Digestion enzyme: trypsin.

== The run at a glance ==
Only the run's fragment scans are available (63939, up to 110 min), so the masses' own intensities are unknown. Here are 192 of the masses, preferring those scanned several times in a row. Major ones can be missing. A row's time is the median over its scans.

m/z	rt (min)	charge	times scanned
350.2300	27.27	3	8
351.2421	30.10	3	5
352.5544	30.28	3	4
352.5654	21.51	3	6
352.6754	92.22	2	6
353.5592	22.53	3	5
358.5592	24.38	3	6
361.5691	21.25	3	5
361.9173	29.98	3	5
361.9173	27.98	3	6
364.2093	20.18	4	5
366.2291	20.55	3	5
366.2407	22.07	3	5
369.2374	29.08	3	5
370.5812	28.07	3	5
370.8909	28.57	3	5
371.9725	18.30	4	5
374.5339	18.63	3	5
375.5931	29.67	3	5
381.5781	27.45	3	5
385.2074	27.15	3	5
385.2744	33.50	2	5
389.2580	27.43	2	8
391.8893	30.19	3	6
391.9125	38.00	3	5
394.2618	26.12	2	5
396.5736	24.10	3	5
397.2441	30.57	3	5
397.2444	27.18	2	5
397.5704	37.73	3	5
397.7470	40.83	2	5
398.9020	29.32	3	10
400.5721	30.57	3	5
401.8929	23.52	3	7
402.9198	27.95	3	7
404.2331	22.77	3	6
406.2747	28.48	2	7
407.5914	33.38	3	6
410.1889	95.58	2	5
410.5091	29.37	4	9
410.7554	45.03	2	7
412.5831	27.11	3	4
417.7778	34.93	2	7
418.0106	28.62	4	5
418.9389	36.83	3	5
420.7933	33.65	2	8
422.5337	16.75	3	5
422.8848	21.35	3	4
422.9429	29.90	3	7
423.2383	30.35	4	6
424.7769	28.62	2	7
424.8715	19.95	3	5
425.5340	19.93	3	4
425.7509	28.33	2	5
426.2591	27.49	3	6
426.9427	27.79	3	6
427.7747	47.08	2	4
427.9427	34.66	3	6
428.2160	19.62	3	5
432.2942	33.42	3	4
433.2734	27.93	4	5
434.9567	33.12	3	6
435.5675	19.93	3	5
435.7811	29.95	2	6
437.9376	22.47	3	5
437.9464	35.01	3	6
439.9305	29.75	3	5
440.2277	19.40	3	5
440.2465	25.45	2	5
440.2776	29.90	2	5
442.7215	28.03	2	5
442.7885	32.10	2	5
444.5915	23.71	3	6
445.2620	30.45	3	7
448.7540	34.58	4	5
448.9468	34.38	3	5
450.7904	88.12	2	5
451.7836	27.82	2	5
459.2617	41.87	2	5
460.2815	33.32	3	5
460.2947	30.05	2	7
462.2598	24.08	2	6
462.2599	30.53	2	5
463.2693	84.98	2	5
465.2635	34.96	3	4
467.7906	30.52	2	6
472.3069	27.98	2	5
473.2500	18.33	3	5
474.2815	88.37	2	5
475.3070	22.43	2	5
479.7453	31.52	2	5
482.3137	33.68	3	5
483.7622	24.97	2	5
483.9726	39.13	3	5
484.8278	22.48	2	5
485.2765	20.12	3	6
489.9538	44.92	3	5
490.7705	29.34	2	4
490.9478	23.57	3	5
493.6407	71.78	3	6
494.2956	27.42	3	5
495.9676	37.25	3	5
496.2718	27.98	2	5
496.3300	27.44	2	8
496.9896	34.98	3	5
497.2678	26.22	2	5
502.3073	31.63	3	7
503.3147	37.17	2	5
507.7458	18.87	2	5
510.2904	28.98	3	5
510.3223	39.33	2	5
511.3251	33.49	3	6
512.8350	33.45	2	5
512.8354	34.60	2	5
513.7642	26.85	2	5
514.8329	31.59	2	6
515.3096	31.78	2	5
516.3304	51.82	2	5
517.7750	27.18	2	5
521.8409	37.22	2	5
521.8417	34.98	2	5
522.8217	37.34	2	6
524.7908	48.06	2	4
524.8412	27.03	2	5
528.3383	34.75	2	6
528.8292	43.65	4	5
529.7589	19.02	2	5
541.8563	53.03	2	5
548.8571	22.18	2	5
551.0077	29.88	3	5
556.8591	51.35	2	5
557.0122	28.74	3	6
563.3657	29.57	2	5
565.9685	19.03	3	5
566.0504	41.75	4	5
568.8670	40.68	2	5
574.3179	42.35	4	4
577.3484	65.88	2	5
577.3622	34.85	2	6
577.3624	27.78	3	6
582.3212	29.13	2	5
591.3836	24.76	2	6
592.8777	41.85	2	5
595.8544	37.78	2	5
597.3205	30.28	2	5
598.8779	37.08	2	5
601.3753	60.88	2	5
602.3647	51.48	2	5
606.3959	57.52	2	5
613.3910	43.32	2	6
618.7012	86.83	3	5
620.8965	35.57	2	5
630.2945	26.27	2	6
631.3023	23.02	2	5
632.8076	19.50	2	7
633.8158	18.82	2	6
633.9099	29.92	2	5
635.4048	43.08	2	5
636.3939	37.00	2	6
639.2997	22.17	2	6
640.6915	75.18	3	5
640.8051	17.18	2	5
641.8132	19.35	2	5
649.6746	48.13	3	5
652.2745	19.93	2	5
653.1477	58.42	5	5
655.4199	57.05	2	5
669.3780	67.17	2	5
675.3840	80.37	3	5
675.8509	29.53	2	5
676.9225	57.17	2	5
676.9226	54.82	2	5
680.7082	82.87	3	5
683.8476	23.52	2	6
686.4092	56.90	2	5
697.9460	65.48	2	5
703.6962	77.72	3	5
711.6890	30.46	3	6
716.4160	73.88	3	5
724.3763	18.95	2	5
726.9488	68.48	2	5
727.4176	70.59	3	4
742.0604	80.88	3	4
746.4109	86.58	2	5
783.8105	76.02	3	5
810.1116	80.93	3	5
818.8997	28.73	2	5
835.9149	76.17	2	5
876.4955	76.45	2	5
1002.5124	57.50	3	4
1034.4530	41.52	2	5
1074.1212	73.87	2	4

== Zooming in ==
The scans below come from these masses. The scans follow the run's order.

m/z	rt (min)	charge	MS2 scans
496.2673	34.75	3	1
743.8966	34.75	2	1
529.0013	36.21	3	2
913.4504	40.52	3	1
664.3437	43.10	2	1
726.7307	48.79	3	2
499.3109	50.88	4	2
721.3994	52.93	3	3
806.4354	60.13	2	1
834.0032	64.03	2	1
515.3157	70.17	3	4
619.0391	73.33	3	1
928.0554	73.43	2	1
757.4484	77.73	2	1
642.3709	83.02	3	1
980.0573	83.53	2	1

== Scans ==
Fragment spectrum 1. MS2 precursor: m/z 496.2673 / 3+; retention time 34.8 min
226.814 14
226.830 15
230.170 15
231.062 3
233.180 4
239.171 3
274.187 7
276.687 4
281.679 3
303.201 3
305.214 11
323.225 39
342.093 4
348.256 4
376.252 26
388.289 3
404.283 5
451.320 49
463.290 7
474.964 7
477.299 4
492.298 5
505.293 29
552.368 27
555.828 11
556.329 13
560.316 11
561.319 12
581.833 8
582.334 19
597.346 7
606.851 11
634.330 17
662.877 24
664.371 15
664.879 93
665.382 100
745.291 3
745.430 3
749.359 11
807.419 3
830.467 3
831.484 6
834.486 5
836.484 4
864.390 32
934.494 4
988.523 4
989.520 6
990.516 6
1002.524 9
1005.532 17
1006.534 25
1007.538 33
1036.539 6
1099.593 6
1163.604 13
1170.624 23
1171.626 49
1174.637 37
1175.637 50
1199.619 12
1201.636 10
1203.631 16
Matches:
  (tmtpro)-AEEDDATK(tmtpro), probability 0.99
Fragment matches: 276.687 [y(2) 2+] | 303.201 [y(3)-H2O 2+] | 305.214 [intact tag] | 348.256 [a(1)] | 376.252 [b(1)] | 451.320 [y(1)] | 477.299 [a(2)] | 505.293 [b(2)] | 552.368 [y(2)] | 634.330 [b(3)] | 749.359 [b(4)] | 864.390 [b(5)]

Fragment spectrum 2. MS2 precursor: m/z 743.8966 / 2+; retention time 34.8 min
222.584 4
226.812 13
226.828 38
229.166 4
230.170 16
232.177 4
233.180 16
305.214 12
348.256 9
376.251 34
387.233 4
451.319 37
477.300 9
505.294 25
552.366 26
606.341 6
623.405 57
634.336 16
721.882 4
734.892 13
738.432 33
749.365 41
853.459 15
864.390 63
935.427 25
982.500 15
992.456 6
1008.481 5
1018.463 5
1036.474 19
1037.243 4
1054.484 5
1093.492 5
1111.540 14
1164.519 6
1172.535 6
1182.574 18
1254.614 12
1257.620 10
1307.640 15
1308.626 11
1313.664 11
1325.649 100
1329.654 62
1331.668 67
The same neutral mass as scan 1, in a different charge state and at about the same time. Recurring here: scan 1's b(1), b(2), b(3), b(4), b(5), y(1) and y(2).
Matches:
  (tmtpro)-AEEDDATK(tmtpro), probability 0.99
Fragment matches: 305.214 [intact tag] | 348.256 [a(1)] | 376.251 [b(1)] | 451.319 [y(1)] | 477.300 [a(2)] | 505.294 [b(2)] | 552.366 [y(2)] | 606.341 [a(3)] | 623.405 [y(3)] | 634.336 [b(3)] | 734.892 [precursor-H2O 2+] | 738.432 [y(4)] | 749.365 [b(4)] | 853.459 [y(5)] | 864.390 [b(5)] | 935.427 [b(6)] | 982.500 [y(6)] | 1008.481 [a(7)] | 1018.463 [b(7)-H2O] | 1036.474 [b(7)] | 1111.540 [y(7)]

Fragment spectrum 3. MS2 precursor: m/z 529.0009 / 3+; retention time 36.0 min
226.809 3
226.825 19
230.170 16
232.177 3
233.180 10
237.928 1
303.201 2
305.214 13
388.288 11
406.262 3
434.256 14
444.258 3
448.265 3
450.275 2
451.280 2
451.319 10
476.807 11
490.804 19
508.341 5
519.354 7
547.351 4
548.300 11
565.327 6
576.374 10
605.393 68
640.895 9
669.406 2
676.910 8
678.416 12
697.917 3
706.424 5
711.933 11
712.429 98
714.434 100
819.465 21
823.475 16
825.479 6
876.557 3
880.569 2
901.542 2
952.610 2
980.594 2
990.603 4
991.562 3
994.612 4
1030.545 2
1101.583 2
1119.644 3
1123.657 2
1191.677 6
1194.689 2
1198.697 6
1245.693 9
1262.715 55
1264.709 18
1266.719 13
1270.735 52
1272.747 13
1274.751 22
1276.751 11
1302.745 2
Matches: not identified

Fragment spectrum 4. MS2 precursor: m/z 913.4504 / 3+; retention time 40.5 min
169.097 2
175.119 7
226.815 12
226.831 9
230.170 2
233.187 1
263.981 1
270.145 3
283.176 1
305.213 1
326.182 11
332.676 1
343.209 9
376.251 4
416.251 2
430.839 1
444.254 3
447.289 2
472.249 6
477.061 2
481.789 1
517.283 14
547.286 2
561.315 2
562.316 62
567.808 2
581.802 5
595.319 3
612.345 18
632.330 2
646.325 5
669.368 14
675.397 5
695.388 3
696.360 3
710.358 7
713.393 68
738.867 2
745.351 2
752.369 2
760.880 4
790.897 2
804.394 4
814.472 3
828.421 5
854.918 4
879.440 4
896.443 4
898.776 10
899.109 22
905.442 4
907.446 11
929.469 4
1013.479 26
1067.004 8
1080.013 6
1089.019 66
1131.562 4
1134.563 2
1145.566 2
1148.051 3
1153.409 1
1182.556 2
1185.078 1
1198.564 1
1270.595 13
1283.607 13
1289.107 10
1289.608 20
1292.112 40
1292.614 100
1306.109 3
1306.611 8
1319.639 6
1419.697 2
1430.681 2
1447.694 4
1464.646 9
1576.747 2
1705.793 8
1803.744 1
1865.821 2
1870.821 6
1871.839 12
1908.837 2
Matches:
  (tmtpro)-AADIRSDEEQTSTTTDTPATPAR, probability 0.99
Fragment matches: 169.097 [PA internal] | 175.119 [y(1)] | 270.145 [TPA internal] | 305.213 [intact tag] | 326.182 [y(3)-NH3] | 343.209 [y(3)] | 376.251 [b(1)] | 416.251 [b(5) 2+] | 444.254 [y(4)] | 447.289 [b(2)] | 472.249 [DIRS internal] | 517.283 [b(7) 2+] | 562.316 [b(3)] | 581.802 [b(8) 2+] | 595.319 [y(6)-NH3] | 612.345 [y(6)] | 646.325 [b(9) 2+] | 675.397 [b(4)] | 695.388 [y(7)-H2O] | 696.360 [y(7)-NH3] | 710.358 [b(10) 2+] | 713.393 [y(7)] | 752.369 [b(11)-NH3 2+] | 760.880 [b(11) 2+] | 804.394 [b(12) 2+] | 814.472 [b(5)-NH3] | 828.421 [y(8)] | 854.918 [b(13) 2+] | 896.443 [b(14)-H2O 2+] | 905.442 [b(14) 2+] | 907.446 [precursor-H2O 3+] | 929.469 [y(9)] | 1013.479 [b(16) 2+] | 1080.013 [y(20)-H2O 2+] | 1089.019 [y(20) 2+] | 1131.562 [y(11)] | 1145.566 [b(8)-NH3] | 1148.051 [b(19) 2+] | 1198.564 [b(20) 2+] | 1319.639 [y(13)] | 1419.697 [b(10)] | 1430.681 [y(14)-NH3] | 1447.694 [y(14)] | 1576.747 [y(15)] | 1705.793 [y(16)]

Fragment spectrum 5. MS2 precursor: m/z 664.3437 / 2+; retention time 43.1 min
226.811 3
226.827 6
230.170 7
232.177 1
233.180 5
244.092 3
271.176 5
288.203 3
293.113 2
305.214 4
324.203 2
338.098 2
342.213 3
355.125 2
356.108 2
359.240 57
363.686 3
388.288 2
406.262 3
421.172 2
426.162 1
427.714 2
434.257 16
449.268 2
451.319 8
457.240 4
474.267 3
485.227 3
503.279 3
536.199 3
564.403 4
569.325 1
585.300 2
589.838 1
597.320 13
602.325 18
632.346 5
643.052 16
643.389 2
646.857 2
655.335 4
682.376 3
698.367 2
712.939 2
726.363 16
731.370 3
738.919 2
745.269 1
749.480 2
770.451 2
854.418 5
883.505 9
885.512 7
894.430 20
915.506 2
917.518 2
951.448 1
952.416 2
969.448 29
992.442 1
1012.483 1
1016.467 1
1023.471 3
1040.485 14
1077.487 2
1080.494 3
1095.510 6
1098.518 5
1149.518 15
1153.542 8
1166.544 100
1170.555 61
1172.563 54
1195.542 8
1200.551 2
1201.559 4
Matches:
  (tmtpro)-EYEQDALR, probability 0.99
Fragment matches: 271.176 [y(2)-NH3] | 288.203 [y(2)] | 305.214 [intact tag] | 342.213 [y(3)-NH3] | 359.240 [y(3)] | 406.262 [a(1)] | 421.172 [YEQ internal] | 434.257 [b(1)] | 457.240 [y(4)-NH3] | 474.267 [y(4)] | 536.199 [YEQD internal] | 569.325 [a(2)] | 585.300 [y(5)-NH3] | 597.320 [b(2)] | 602.325 [y(5)] | 655.335 [precursor-H2O 2+] | 698.367 [a(3)] | 726.363 [b(3)] | 731.370 [y(6)] | 854.418 [b(4)] | 894.430 [y(7)] | 952.416 [b(5)-NH3] | 969.448 [b(5)] | 1040.485 [b(6)]

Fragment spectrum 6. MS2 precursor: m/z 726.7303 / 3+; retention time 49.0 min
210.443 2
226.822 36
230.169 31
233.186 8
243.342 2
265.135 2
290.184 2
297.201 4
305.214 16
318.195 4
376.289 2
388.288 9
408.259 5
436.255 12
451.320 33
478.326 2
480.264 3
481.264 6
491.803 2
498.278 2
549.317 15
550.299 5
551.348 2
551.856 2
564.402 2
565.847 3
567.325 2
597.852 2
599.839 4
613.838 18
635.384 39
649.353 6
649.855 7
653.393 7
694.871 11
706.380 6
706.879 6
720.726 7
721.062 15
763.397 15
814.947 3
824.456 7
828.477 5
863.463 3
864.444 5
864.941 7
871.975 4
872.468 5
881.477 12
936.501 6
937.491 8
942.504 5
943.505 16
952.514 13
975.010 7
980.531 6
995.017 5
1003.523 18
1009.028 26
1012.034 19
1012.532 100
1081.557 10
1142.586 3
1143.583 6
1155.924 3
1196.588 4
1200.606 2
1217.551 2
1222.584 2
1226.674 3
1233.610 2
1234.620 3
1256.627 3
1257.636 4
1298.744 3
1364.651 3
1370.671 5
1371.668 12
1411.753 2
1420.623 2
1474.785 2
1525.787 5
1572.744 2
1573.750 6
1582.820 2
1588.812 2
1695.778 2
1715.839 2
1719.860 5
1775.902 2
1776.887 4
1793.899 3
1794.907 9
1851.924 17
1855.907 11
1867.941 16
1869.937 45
Matches:
  (tmtpro)-MNK(tmtpro)DEAGGNW(ox)K(tmtpro), probability 0.90
Fragment matches: 305.214 [intact tag] | 408.259 [a(1)] | 436.255 [b(1)] | 451.320 [y(1)] | 491.803 [b(3) 2+] | 549.317 [b(4) 2+] | 550.299 [b(2)] | 613.838 [b(5) 2+] | 635.384 [y(2)-H2O] | 649.353 [b(6) 2+] | 649.855 [b(6) 2+ isotope] | 653.393 [y(2)] | 706.380 [b(8) 2+] | 706.879 [b(8) 2+ isotope] | 720.726 [precursor-H2O 3+] | 721.062 [precursor-NH3 3+] | 763.397 [b(9) 2+] | 814.947 [y(9) 2+] | 824.456 [y(4)] | 863.463 [y(10)-NH3 2+] | 864.444 [b(10) 2+] | 864.941 [b(10) 2+ isotope] | 871.975 [y(10) 2+] | 881.477 [y(5)] | 952.514 [y(6)] | 1081.557 [y(7)] | 1196.588 [y(8)] | 1226.674 [b(5)] | 1411.753 [b(8)] | 1525.787 [b(9)]

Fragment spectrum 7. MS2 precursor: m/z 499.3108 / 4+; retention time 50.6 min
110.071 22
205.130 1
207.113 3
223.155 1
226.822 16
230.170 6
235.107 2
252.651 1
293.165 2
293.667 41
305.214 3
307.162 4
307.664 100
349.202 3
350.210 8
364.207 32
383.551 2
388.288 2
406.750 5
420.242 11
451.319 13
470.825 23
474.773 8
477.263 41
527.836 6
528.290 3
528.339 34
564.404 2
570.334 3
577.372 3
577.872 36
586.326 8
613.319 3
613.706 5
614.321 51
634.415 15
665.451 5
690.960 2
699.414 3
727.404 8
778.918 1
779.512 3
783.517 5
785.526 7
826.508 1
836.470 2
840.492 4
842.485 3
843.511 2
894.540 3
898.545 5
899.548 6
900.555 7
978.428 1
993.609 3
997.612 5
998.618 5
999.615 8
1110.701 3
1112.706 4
Matches:
  (tmtpro)-DGHLIVN(deam)GK(tmtpro)K(tmtpro), probability 0.99
Fragment matches: 110.071 [imm. H] | 305.214 [intact tag] | 307.664 [b(3) 2+] | 364.207 [b(4) 2+] | 420.242 [b(1)] | 451.319 [y(1)] | 470.825 [y(3) 2+] | 477.263 [b(2)] | 528.339 [y(4) 2+] | 577.872 [y(5) 2+] | 586.326 [a(3)] | 614.321 [b(3)] | 634.415 [y(6) 2+] | 690.960 [y(7) 2+] | 699.414 [a(4)] | 727.404 [b(4)] | 840.492 [b(5)] | 997.612 [precursor 2+]

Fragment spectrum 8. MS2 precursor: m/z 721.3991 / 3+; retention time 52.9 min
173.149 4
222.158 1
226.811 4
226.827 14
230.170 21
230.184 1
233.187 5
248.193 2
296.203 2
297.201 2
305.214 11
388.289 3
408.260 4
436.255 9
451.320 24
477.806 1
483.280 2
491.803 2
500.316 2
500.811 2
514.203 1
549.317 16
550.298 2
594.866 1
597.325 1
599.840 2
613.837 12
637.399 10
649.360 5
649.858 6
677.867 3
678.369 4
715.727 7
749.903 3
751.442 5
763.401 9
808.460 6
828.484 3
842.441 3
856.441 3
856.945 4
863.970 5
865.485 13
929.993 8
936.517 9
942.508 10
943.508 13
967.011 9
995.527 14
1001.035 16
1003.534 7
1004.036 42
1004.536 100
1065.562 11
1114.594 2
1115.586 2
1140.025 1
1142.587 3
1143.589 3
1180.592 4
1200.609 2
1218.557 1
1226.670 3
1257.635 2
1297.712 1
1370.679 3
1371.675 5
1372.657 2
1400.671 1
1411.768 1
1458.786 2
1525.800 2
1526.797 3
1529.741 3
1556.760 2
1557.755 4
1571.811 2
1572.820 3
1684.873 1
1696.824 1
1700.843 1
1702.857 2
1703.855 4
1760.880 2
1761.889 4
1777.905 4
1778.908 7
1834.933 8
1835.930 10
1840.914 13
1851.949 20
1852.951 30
Against scan 6, the neutral mass is about 15.99 Da lighter. The peaks in common include that scan's b(3) 2+, b(4) 2+, b(5), b(5) 2+, b(6) 2+, b(9), b(9) 2+ and y(1). Moved by the same mass, divided by the ion's charge: scan 6's b(10) 2+ to 856.441, y(2) to 637.399, y(4) to 808.460, y(5) to 865.485, y(6) to 936.517.
Matches:
  (tmtpro)-MNK(tmtpro)DEAGGNWK(tmtpro), probability 0.99
Fragment matches: 305.214 [intact tag] | 408.260 [a(1)] | 436.255 [b(1)] | 451.320 [y(1)] | 491.803 [b(3) 2+] | 549.317 [b(4) 2+] | 550.298 [b(2)] | 613.837 [b(5) 2+] | 637.399 [y(2)] | 649.360 [b(6) 2+] | 649.858 [b(6) 2+ isotope] | 677.867 [b(7) 2+] | 678.369 [b(7) 2+ isotope] | 715.727 [precursor-NH3 3+] | 751.442 [y(3)] | 763.401 [b(9) 2+] | 808.460 [y(4)] | 856.441 [b(10) 2+] | 856.945 [b(10) 2+ isotope] | 863.970 [y(10) 2+] | 865.485 [y(5)] | 936.517 [y(6)] | 1065.562 [y(7)] | 1180.592 [y(8)] | 1226.670 [b(5)] | 1297.712 [b(6)] | 1525.800 [b(9)] | 1526.797 [b(9) isotope]

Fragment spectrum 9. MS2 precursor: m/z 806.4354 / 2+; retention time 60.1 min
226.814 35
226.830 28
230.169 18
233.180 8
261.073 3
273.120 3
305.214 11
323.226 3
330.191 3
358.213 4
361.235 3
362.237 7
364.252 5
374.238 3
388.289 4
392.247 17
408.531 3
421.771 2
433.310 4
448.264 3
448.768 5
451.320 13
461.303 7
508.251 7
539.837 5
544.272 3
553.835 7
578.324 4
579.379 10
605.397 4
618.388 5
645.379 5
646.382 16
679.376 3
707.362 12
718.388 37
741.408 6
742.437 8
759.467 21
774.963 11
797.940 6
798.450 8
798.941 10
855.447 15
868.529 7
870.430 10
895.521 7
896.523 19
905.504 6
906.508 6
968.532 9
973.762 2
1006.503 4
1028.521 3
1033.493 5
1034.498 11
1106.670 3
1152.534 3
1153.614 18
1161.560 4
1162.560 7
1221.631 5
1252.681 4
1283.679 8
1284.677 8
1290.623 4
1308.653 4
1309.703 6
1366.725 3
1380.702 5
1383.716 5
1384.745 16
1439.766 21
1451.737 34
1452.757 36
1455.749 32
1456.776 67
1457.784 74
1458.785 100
Matches:
  (tmtpro)-SWEYYQK(tmtpro), probability 0.90
Fragment matches: 305.214 [intact tag] | 364.252 [a(1)] | 392.247 [b(1)] | 433.310 [y(1)-H2O] | 451.320 [y(1)] | 578.324 [b(2)] | 579.379 [y(2)] | 679.376 [a(3)] | 707.362 [b(3)] | 742.437 [y(3)] | 870.430 [b(4)] | 905.504 [y(4)] | 906.508 [y(4) isotope] | 1033.493 [b(5)] | 1161.560 [b(6)]

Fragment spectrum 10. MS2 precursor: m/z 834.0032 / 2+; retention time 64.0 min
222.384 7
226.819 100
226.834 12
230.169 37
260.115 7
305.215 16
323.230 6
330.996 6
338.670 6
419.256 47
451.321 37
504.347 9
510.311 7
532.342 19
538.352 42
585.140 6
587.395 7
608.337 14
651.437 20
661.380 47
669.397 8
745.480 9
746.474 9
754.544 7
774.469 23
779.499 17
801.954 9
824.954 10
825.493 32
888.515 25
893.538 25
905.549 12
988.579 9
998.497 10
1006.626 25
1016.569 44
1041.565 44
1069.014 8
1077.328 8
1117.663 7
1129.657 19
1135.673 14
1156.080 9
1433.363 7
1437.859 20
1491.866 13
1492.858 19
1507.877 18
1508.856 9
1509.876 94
Matches:
  (tmtpro)-NIELNQLSK(tmtpro), probability 0.99
Fragment matches: 305.215 [intact tag] | 419.256 [b(1)] | 451.321 [y(1)] | 504.347 [a(2)] | 532.342 [b(2)] | 538.352 [y(2)] | 651.437 [y(3)] | 661.380 [b(3)] | 746.474 [a(4)] | 774.469 [b(4)] | 779.499 [y(4)] | 825.493 [precursor-NH3 2+] | 888.515 [b(5)] | 893.538 [y(5)] | 988.579 [a(6)] | 1006.626 [y(6)] | 1016.569 [b(6)] | 1117.663 [y(7)-H2O] | 1129.657 [b(7)] | 1135.673 [y(7)]

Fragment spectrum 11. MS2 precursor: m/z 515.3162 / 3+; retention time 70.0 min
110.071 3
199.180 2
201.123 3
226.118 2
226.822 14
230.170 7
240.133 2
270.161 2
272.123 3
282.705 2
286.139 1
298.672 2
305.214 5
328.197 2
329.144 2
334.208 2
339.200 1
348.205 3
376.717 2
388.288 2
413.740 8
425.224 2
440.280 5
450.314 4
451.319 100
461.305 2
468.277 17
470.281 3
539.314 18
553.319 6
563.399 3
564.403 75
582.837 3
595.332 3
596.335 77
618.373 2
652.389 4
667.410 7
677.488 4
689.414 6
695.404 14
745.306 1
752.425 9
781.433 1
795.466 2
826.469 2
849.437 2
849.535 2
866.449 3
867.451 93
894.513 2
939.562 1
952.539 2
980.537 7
Matches:
  (tmtpro)-YAGVGDIIK(tmtpro), probability 0.99
Fragment matches: 272.123 [VGD internal] | 282.705 [y(2) 2+] | 286.139 [GDI internal] | 305.214 [intact tag] | 329.144 [GVGD internal] | 440.280 [a(1)] | 451.319 [y(1)] | 468.277 [b(1)] | 539.314 [b(2)] | 564.403 [y(2)] | 596.335 [b(3)] | 667.410 [a(4)] | 677.488 [y(3)] | 695.404 [b(4)] | 752.425 [b(5)] | 849.437 [b(6)-H2O] | 849.535 [y(5)] | 867.451 [b(6)] | 952.539 [a(7)] | 980.537 [b(7)]
Likely interfering peptide: (tmtpro)-AELAHLPQLEVGAHLR (4+), giving 553.319 [y(5)] | 618.373 [b(3)] | 652.389 [y(6)] | 689.414 [b(4)] | 781.433 [y(7)] | 826.469 [b(5)] | 894.513 [y(8)] | 939.562 [b(6)]

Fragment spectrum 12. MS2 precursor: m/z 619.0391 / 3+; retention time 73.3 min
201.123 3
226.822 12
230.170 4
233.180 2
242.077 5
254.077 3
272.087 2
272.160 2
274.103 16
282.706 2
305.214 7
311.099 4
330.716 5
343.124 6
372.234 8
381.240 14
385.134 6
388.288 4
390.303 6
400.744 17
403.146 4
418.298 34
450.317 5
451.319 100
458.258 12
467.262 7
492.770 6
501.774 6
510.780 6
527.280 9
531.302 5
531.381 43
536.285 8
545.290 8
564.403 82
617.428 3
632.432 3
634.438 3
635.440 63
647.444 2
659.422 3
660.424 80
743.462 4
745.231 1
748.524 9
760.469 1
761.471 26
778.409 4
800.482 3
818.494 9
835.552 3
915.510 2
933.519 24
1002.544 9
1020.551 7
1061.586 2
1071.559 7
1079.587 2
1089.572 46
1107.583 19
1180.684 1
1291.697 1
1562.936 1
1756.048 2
Matches:
  (tmtpro)-IIETGDSSLALK(tmtpro), probability 0.99
Fragment matches: 201.123 [SL internal] | 272.160 [SLA internal] | 274.103 [TGD internal] | 282.706 [y(2) 2+] | 305.214 [intact tag] | 390.303 [a(1)] | 403.146 [ETGD internal] | 418.298 [b(1)] | 451.319 [y(1)] | 531.381 [b(2)] | 564.403 [y(2)] | 617.428 [y(3)-H2O] | 632.432 [a(3)] | 635.440 [y(3)] | 660.424 [b(3)] | 743.462 [b(4)-H2O] | 748.524 [y(4)] | 761.471 [b(4)] | 800.482 [b(5)-H2O] | 818.494 [b(5)] | 835.552 [y(5)] | 915.510 [b(6)-H2O] | 933.519 [b(6)] | 1002.544 [b(7)-H2O] | 1020.551 [b(7)] | 1079.587 [a(8)] | 1089.572 [b(8)-H2O] | 1107.583 [b(8)] | 1291.697 [b(10)]

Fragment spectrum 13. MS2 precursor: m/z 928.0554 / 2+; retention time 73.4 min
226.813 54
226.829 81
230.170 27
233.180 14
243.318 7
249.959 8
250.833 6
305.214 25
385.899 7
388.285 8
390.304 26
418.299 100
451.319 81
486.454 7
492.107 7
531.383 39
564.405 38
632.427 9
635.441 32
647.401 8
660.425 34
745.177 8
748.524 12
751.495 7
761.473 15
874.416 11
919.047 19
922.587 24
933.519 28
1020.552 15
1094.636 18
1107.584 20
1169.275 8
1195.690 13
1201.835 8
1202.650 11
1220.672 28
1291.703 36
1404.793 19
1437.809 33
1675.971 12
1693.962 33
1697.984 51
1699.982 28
The same neutral mass as scan 12, in a different charge state and at about the same time. Recurring here: scan 12's b(6), b(7), b(8), b(10), y(1), y(2), y(3) and y(4).
Matches:
  (tmtpro)-IIETGDSSLALK(tmtpro), probability 0.99
Fragment matches: 305.214 [intact tag] | 390.304 [a(1)] | 418.299 [b(1)] | 451.319 [y(1)] | 531.383 [b(2)] | 564.405 [y(2)] | 632.427 [a(3)] | 635.441 [y(3)] | 660.425 [b(3)] | 748.524 [y(4)] | 761.473 [b(4)] | 919.047 [precursor-H2O 2+] | 922.587 [y(6)] | 933.519 [b(6)] | 1020.552 [b(7)] | 1094.636 [y(8)] | 1107.584 [b(8)] | 1195.690 [y(9)] | 1202.650 [b(9)-H2O] | 1220.672 [b(9)] | 1291.703 [b(10)] | 1404.793 [b(11)] | 1437.809 [y(11)]

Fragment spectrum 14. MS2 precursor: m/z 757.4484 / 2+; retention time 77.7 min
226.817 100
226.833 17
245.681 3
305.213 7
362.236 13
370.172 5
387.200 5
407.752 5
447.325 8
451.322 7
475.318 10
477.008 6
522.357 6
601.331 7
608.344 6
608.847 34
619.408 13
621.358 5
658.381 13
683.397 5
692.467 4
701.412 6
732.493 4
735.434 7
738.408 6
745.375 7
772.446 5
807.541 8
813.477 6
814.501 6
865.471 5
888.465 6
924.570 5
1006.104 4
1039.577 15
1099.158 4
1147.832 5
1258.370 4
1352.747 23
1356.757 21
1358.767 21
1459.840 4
Matches:
  (tmtpro)-GIPELVLTPDR, probability 0.99
Fragment matches: 305.213 [intact tag] | 362.236 [b(1)] | 370.172 [y(3)-NH3] | 387.200 [y(3)] | 447.325 [a(2)] | 475.318 [b(2)] | 601.331 [y(5)] | 683.397 [b(4)-H2O] | 701.412 [b(4)] | 813.477 [y(7)] | 814.501 [b(5)] | 1039.577 [y(9)]

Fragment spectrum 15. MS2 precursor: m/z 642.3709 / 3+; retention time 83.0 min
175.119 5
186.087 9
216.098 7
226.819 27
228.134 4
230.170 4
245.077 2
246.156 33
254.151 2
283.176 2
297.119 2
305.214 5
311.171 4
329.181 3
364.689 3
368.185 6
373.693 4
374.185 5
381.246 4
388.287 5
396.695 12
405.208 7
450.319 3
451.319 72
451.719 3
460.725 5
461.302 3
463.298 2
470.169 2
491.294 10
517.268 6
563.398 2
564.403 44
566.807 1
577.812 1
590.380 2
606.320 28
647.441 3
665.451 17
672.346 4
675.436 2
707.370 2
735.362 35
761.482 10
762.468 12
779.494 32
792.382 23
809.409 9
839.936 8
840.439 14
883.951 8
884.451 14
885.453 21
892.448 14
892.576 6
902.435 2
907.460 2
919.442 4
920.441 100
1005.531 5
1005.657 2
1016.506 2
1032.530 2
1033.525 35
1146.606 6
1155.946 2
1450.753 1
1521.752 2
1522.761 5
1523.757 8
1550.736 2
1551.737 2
Matches:
  (tmtpro)-WDEGQLLNTLK(tmtpro), probability 0.99
Fragment matches: 186.087 [GQ internal] | 216.098 [NT internal] | 228.134 [LN internal] | 245.077 [DE internal] | 305.214 [intact tag] | 311.171 [LNT-H2O internal] | 329.181 [LNT internal] | 381.246 [y(4)-H2O 2+] | 451.319 [y(1)] | 463.298 [a(1)] | 491.294 [b(1)] | 564.403 [y(2)] | 606.320 [b(2)] | 647.441 [y(3)-H2O] | 665.451 [y(3)] | 707.370 [a(3)] | 735.362 [b(3)] | 761.482 [y(4)-H2O] | 762.468 [y(4)-NH3] | 779.494 [y(4)] | 792.382 [b(4)] | 892.448 [a(5)] | 892.576 [y(5)] | 902.435 [b(5)-H2O] | 920.441 [b(5)] | 1005.531 [a(6)] | 1005.657 [y(6)] | 1016.506 [b(6)-NH3] | 1033.525 [b(6)] | 1146.606 [b(7)]

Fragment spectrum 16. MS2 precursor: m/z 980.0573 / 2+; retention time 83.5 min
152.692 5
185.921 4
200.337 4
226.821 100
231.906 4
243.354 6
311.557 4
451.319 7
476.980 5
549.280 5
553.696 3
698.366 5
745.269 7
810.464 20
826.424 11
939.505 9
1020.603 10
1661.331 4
Matches:
  (tmtpro)-YTEQLPLPFDK(tmtpro), probability 0.99
Fragment matches: 451.319 [y(1)] | 698.366 [b(3)] | 810.464 [y(4)] | 826.424 [b(4)] | 939.505 [b(5)] | 1020.603 [y(6)]

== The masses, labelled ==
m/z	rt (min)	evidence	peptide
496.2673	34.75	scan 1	(tmtpro)-AEEDDATK(tmtpro)
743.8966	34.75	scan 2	(tmtpro)-AEEDDATK(tmtpro)
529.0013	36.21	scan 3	unknown
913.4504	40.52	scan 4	(tmtpro)-AADIRSDEEQTSTTTDTPATPAR
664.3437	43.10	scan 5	(tmtpro)-EYEQDALR
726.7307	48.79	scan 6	(tmtpro)-MNK(tmtpro)DEAGGNW(ox)K(tmtpro)
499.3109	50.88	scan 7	(tmtpro)-DGHLIVN(deam)GK(tmtpro)K(tmtpro)
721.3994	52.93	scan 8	(tmtpro)-MNK(tmtpro)DEAGGNWK(tmtpro)
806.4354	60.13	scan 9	(tmtpro)-SWEYYQK(tmtpro)
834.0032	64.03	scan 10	(tmtpro)-NIELNQLSK(tmtpro)
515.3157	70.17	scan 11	(tmtpro)-YAGVGDIIK(tmtpro)
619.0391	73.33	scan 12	(tmtpro)-IIETGDSSLALK(tmtpro)
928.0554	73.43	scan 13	(tmtpro)-IIETGDSSLALK(tmtpro)
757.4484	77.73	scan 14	(tmtpro)-GIPELVLTPDR
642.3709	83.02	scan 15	(tmtpro)-WDEGQLLNTLK(tmtpro)
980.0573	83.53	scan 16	(tmtpro)-YTEQLPLPFDK(tmtpro)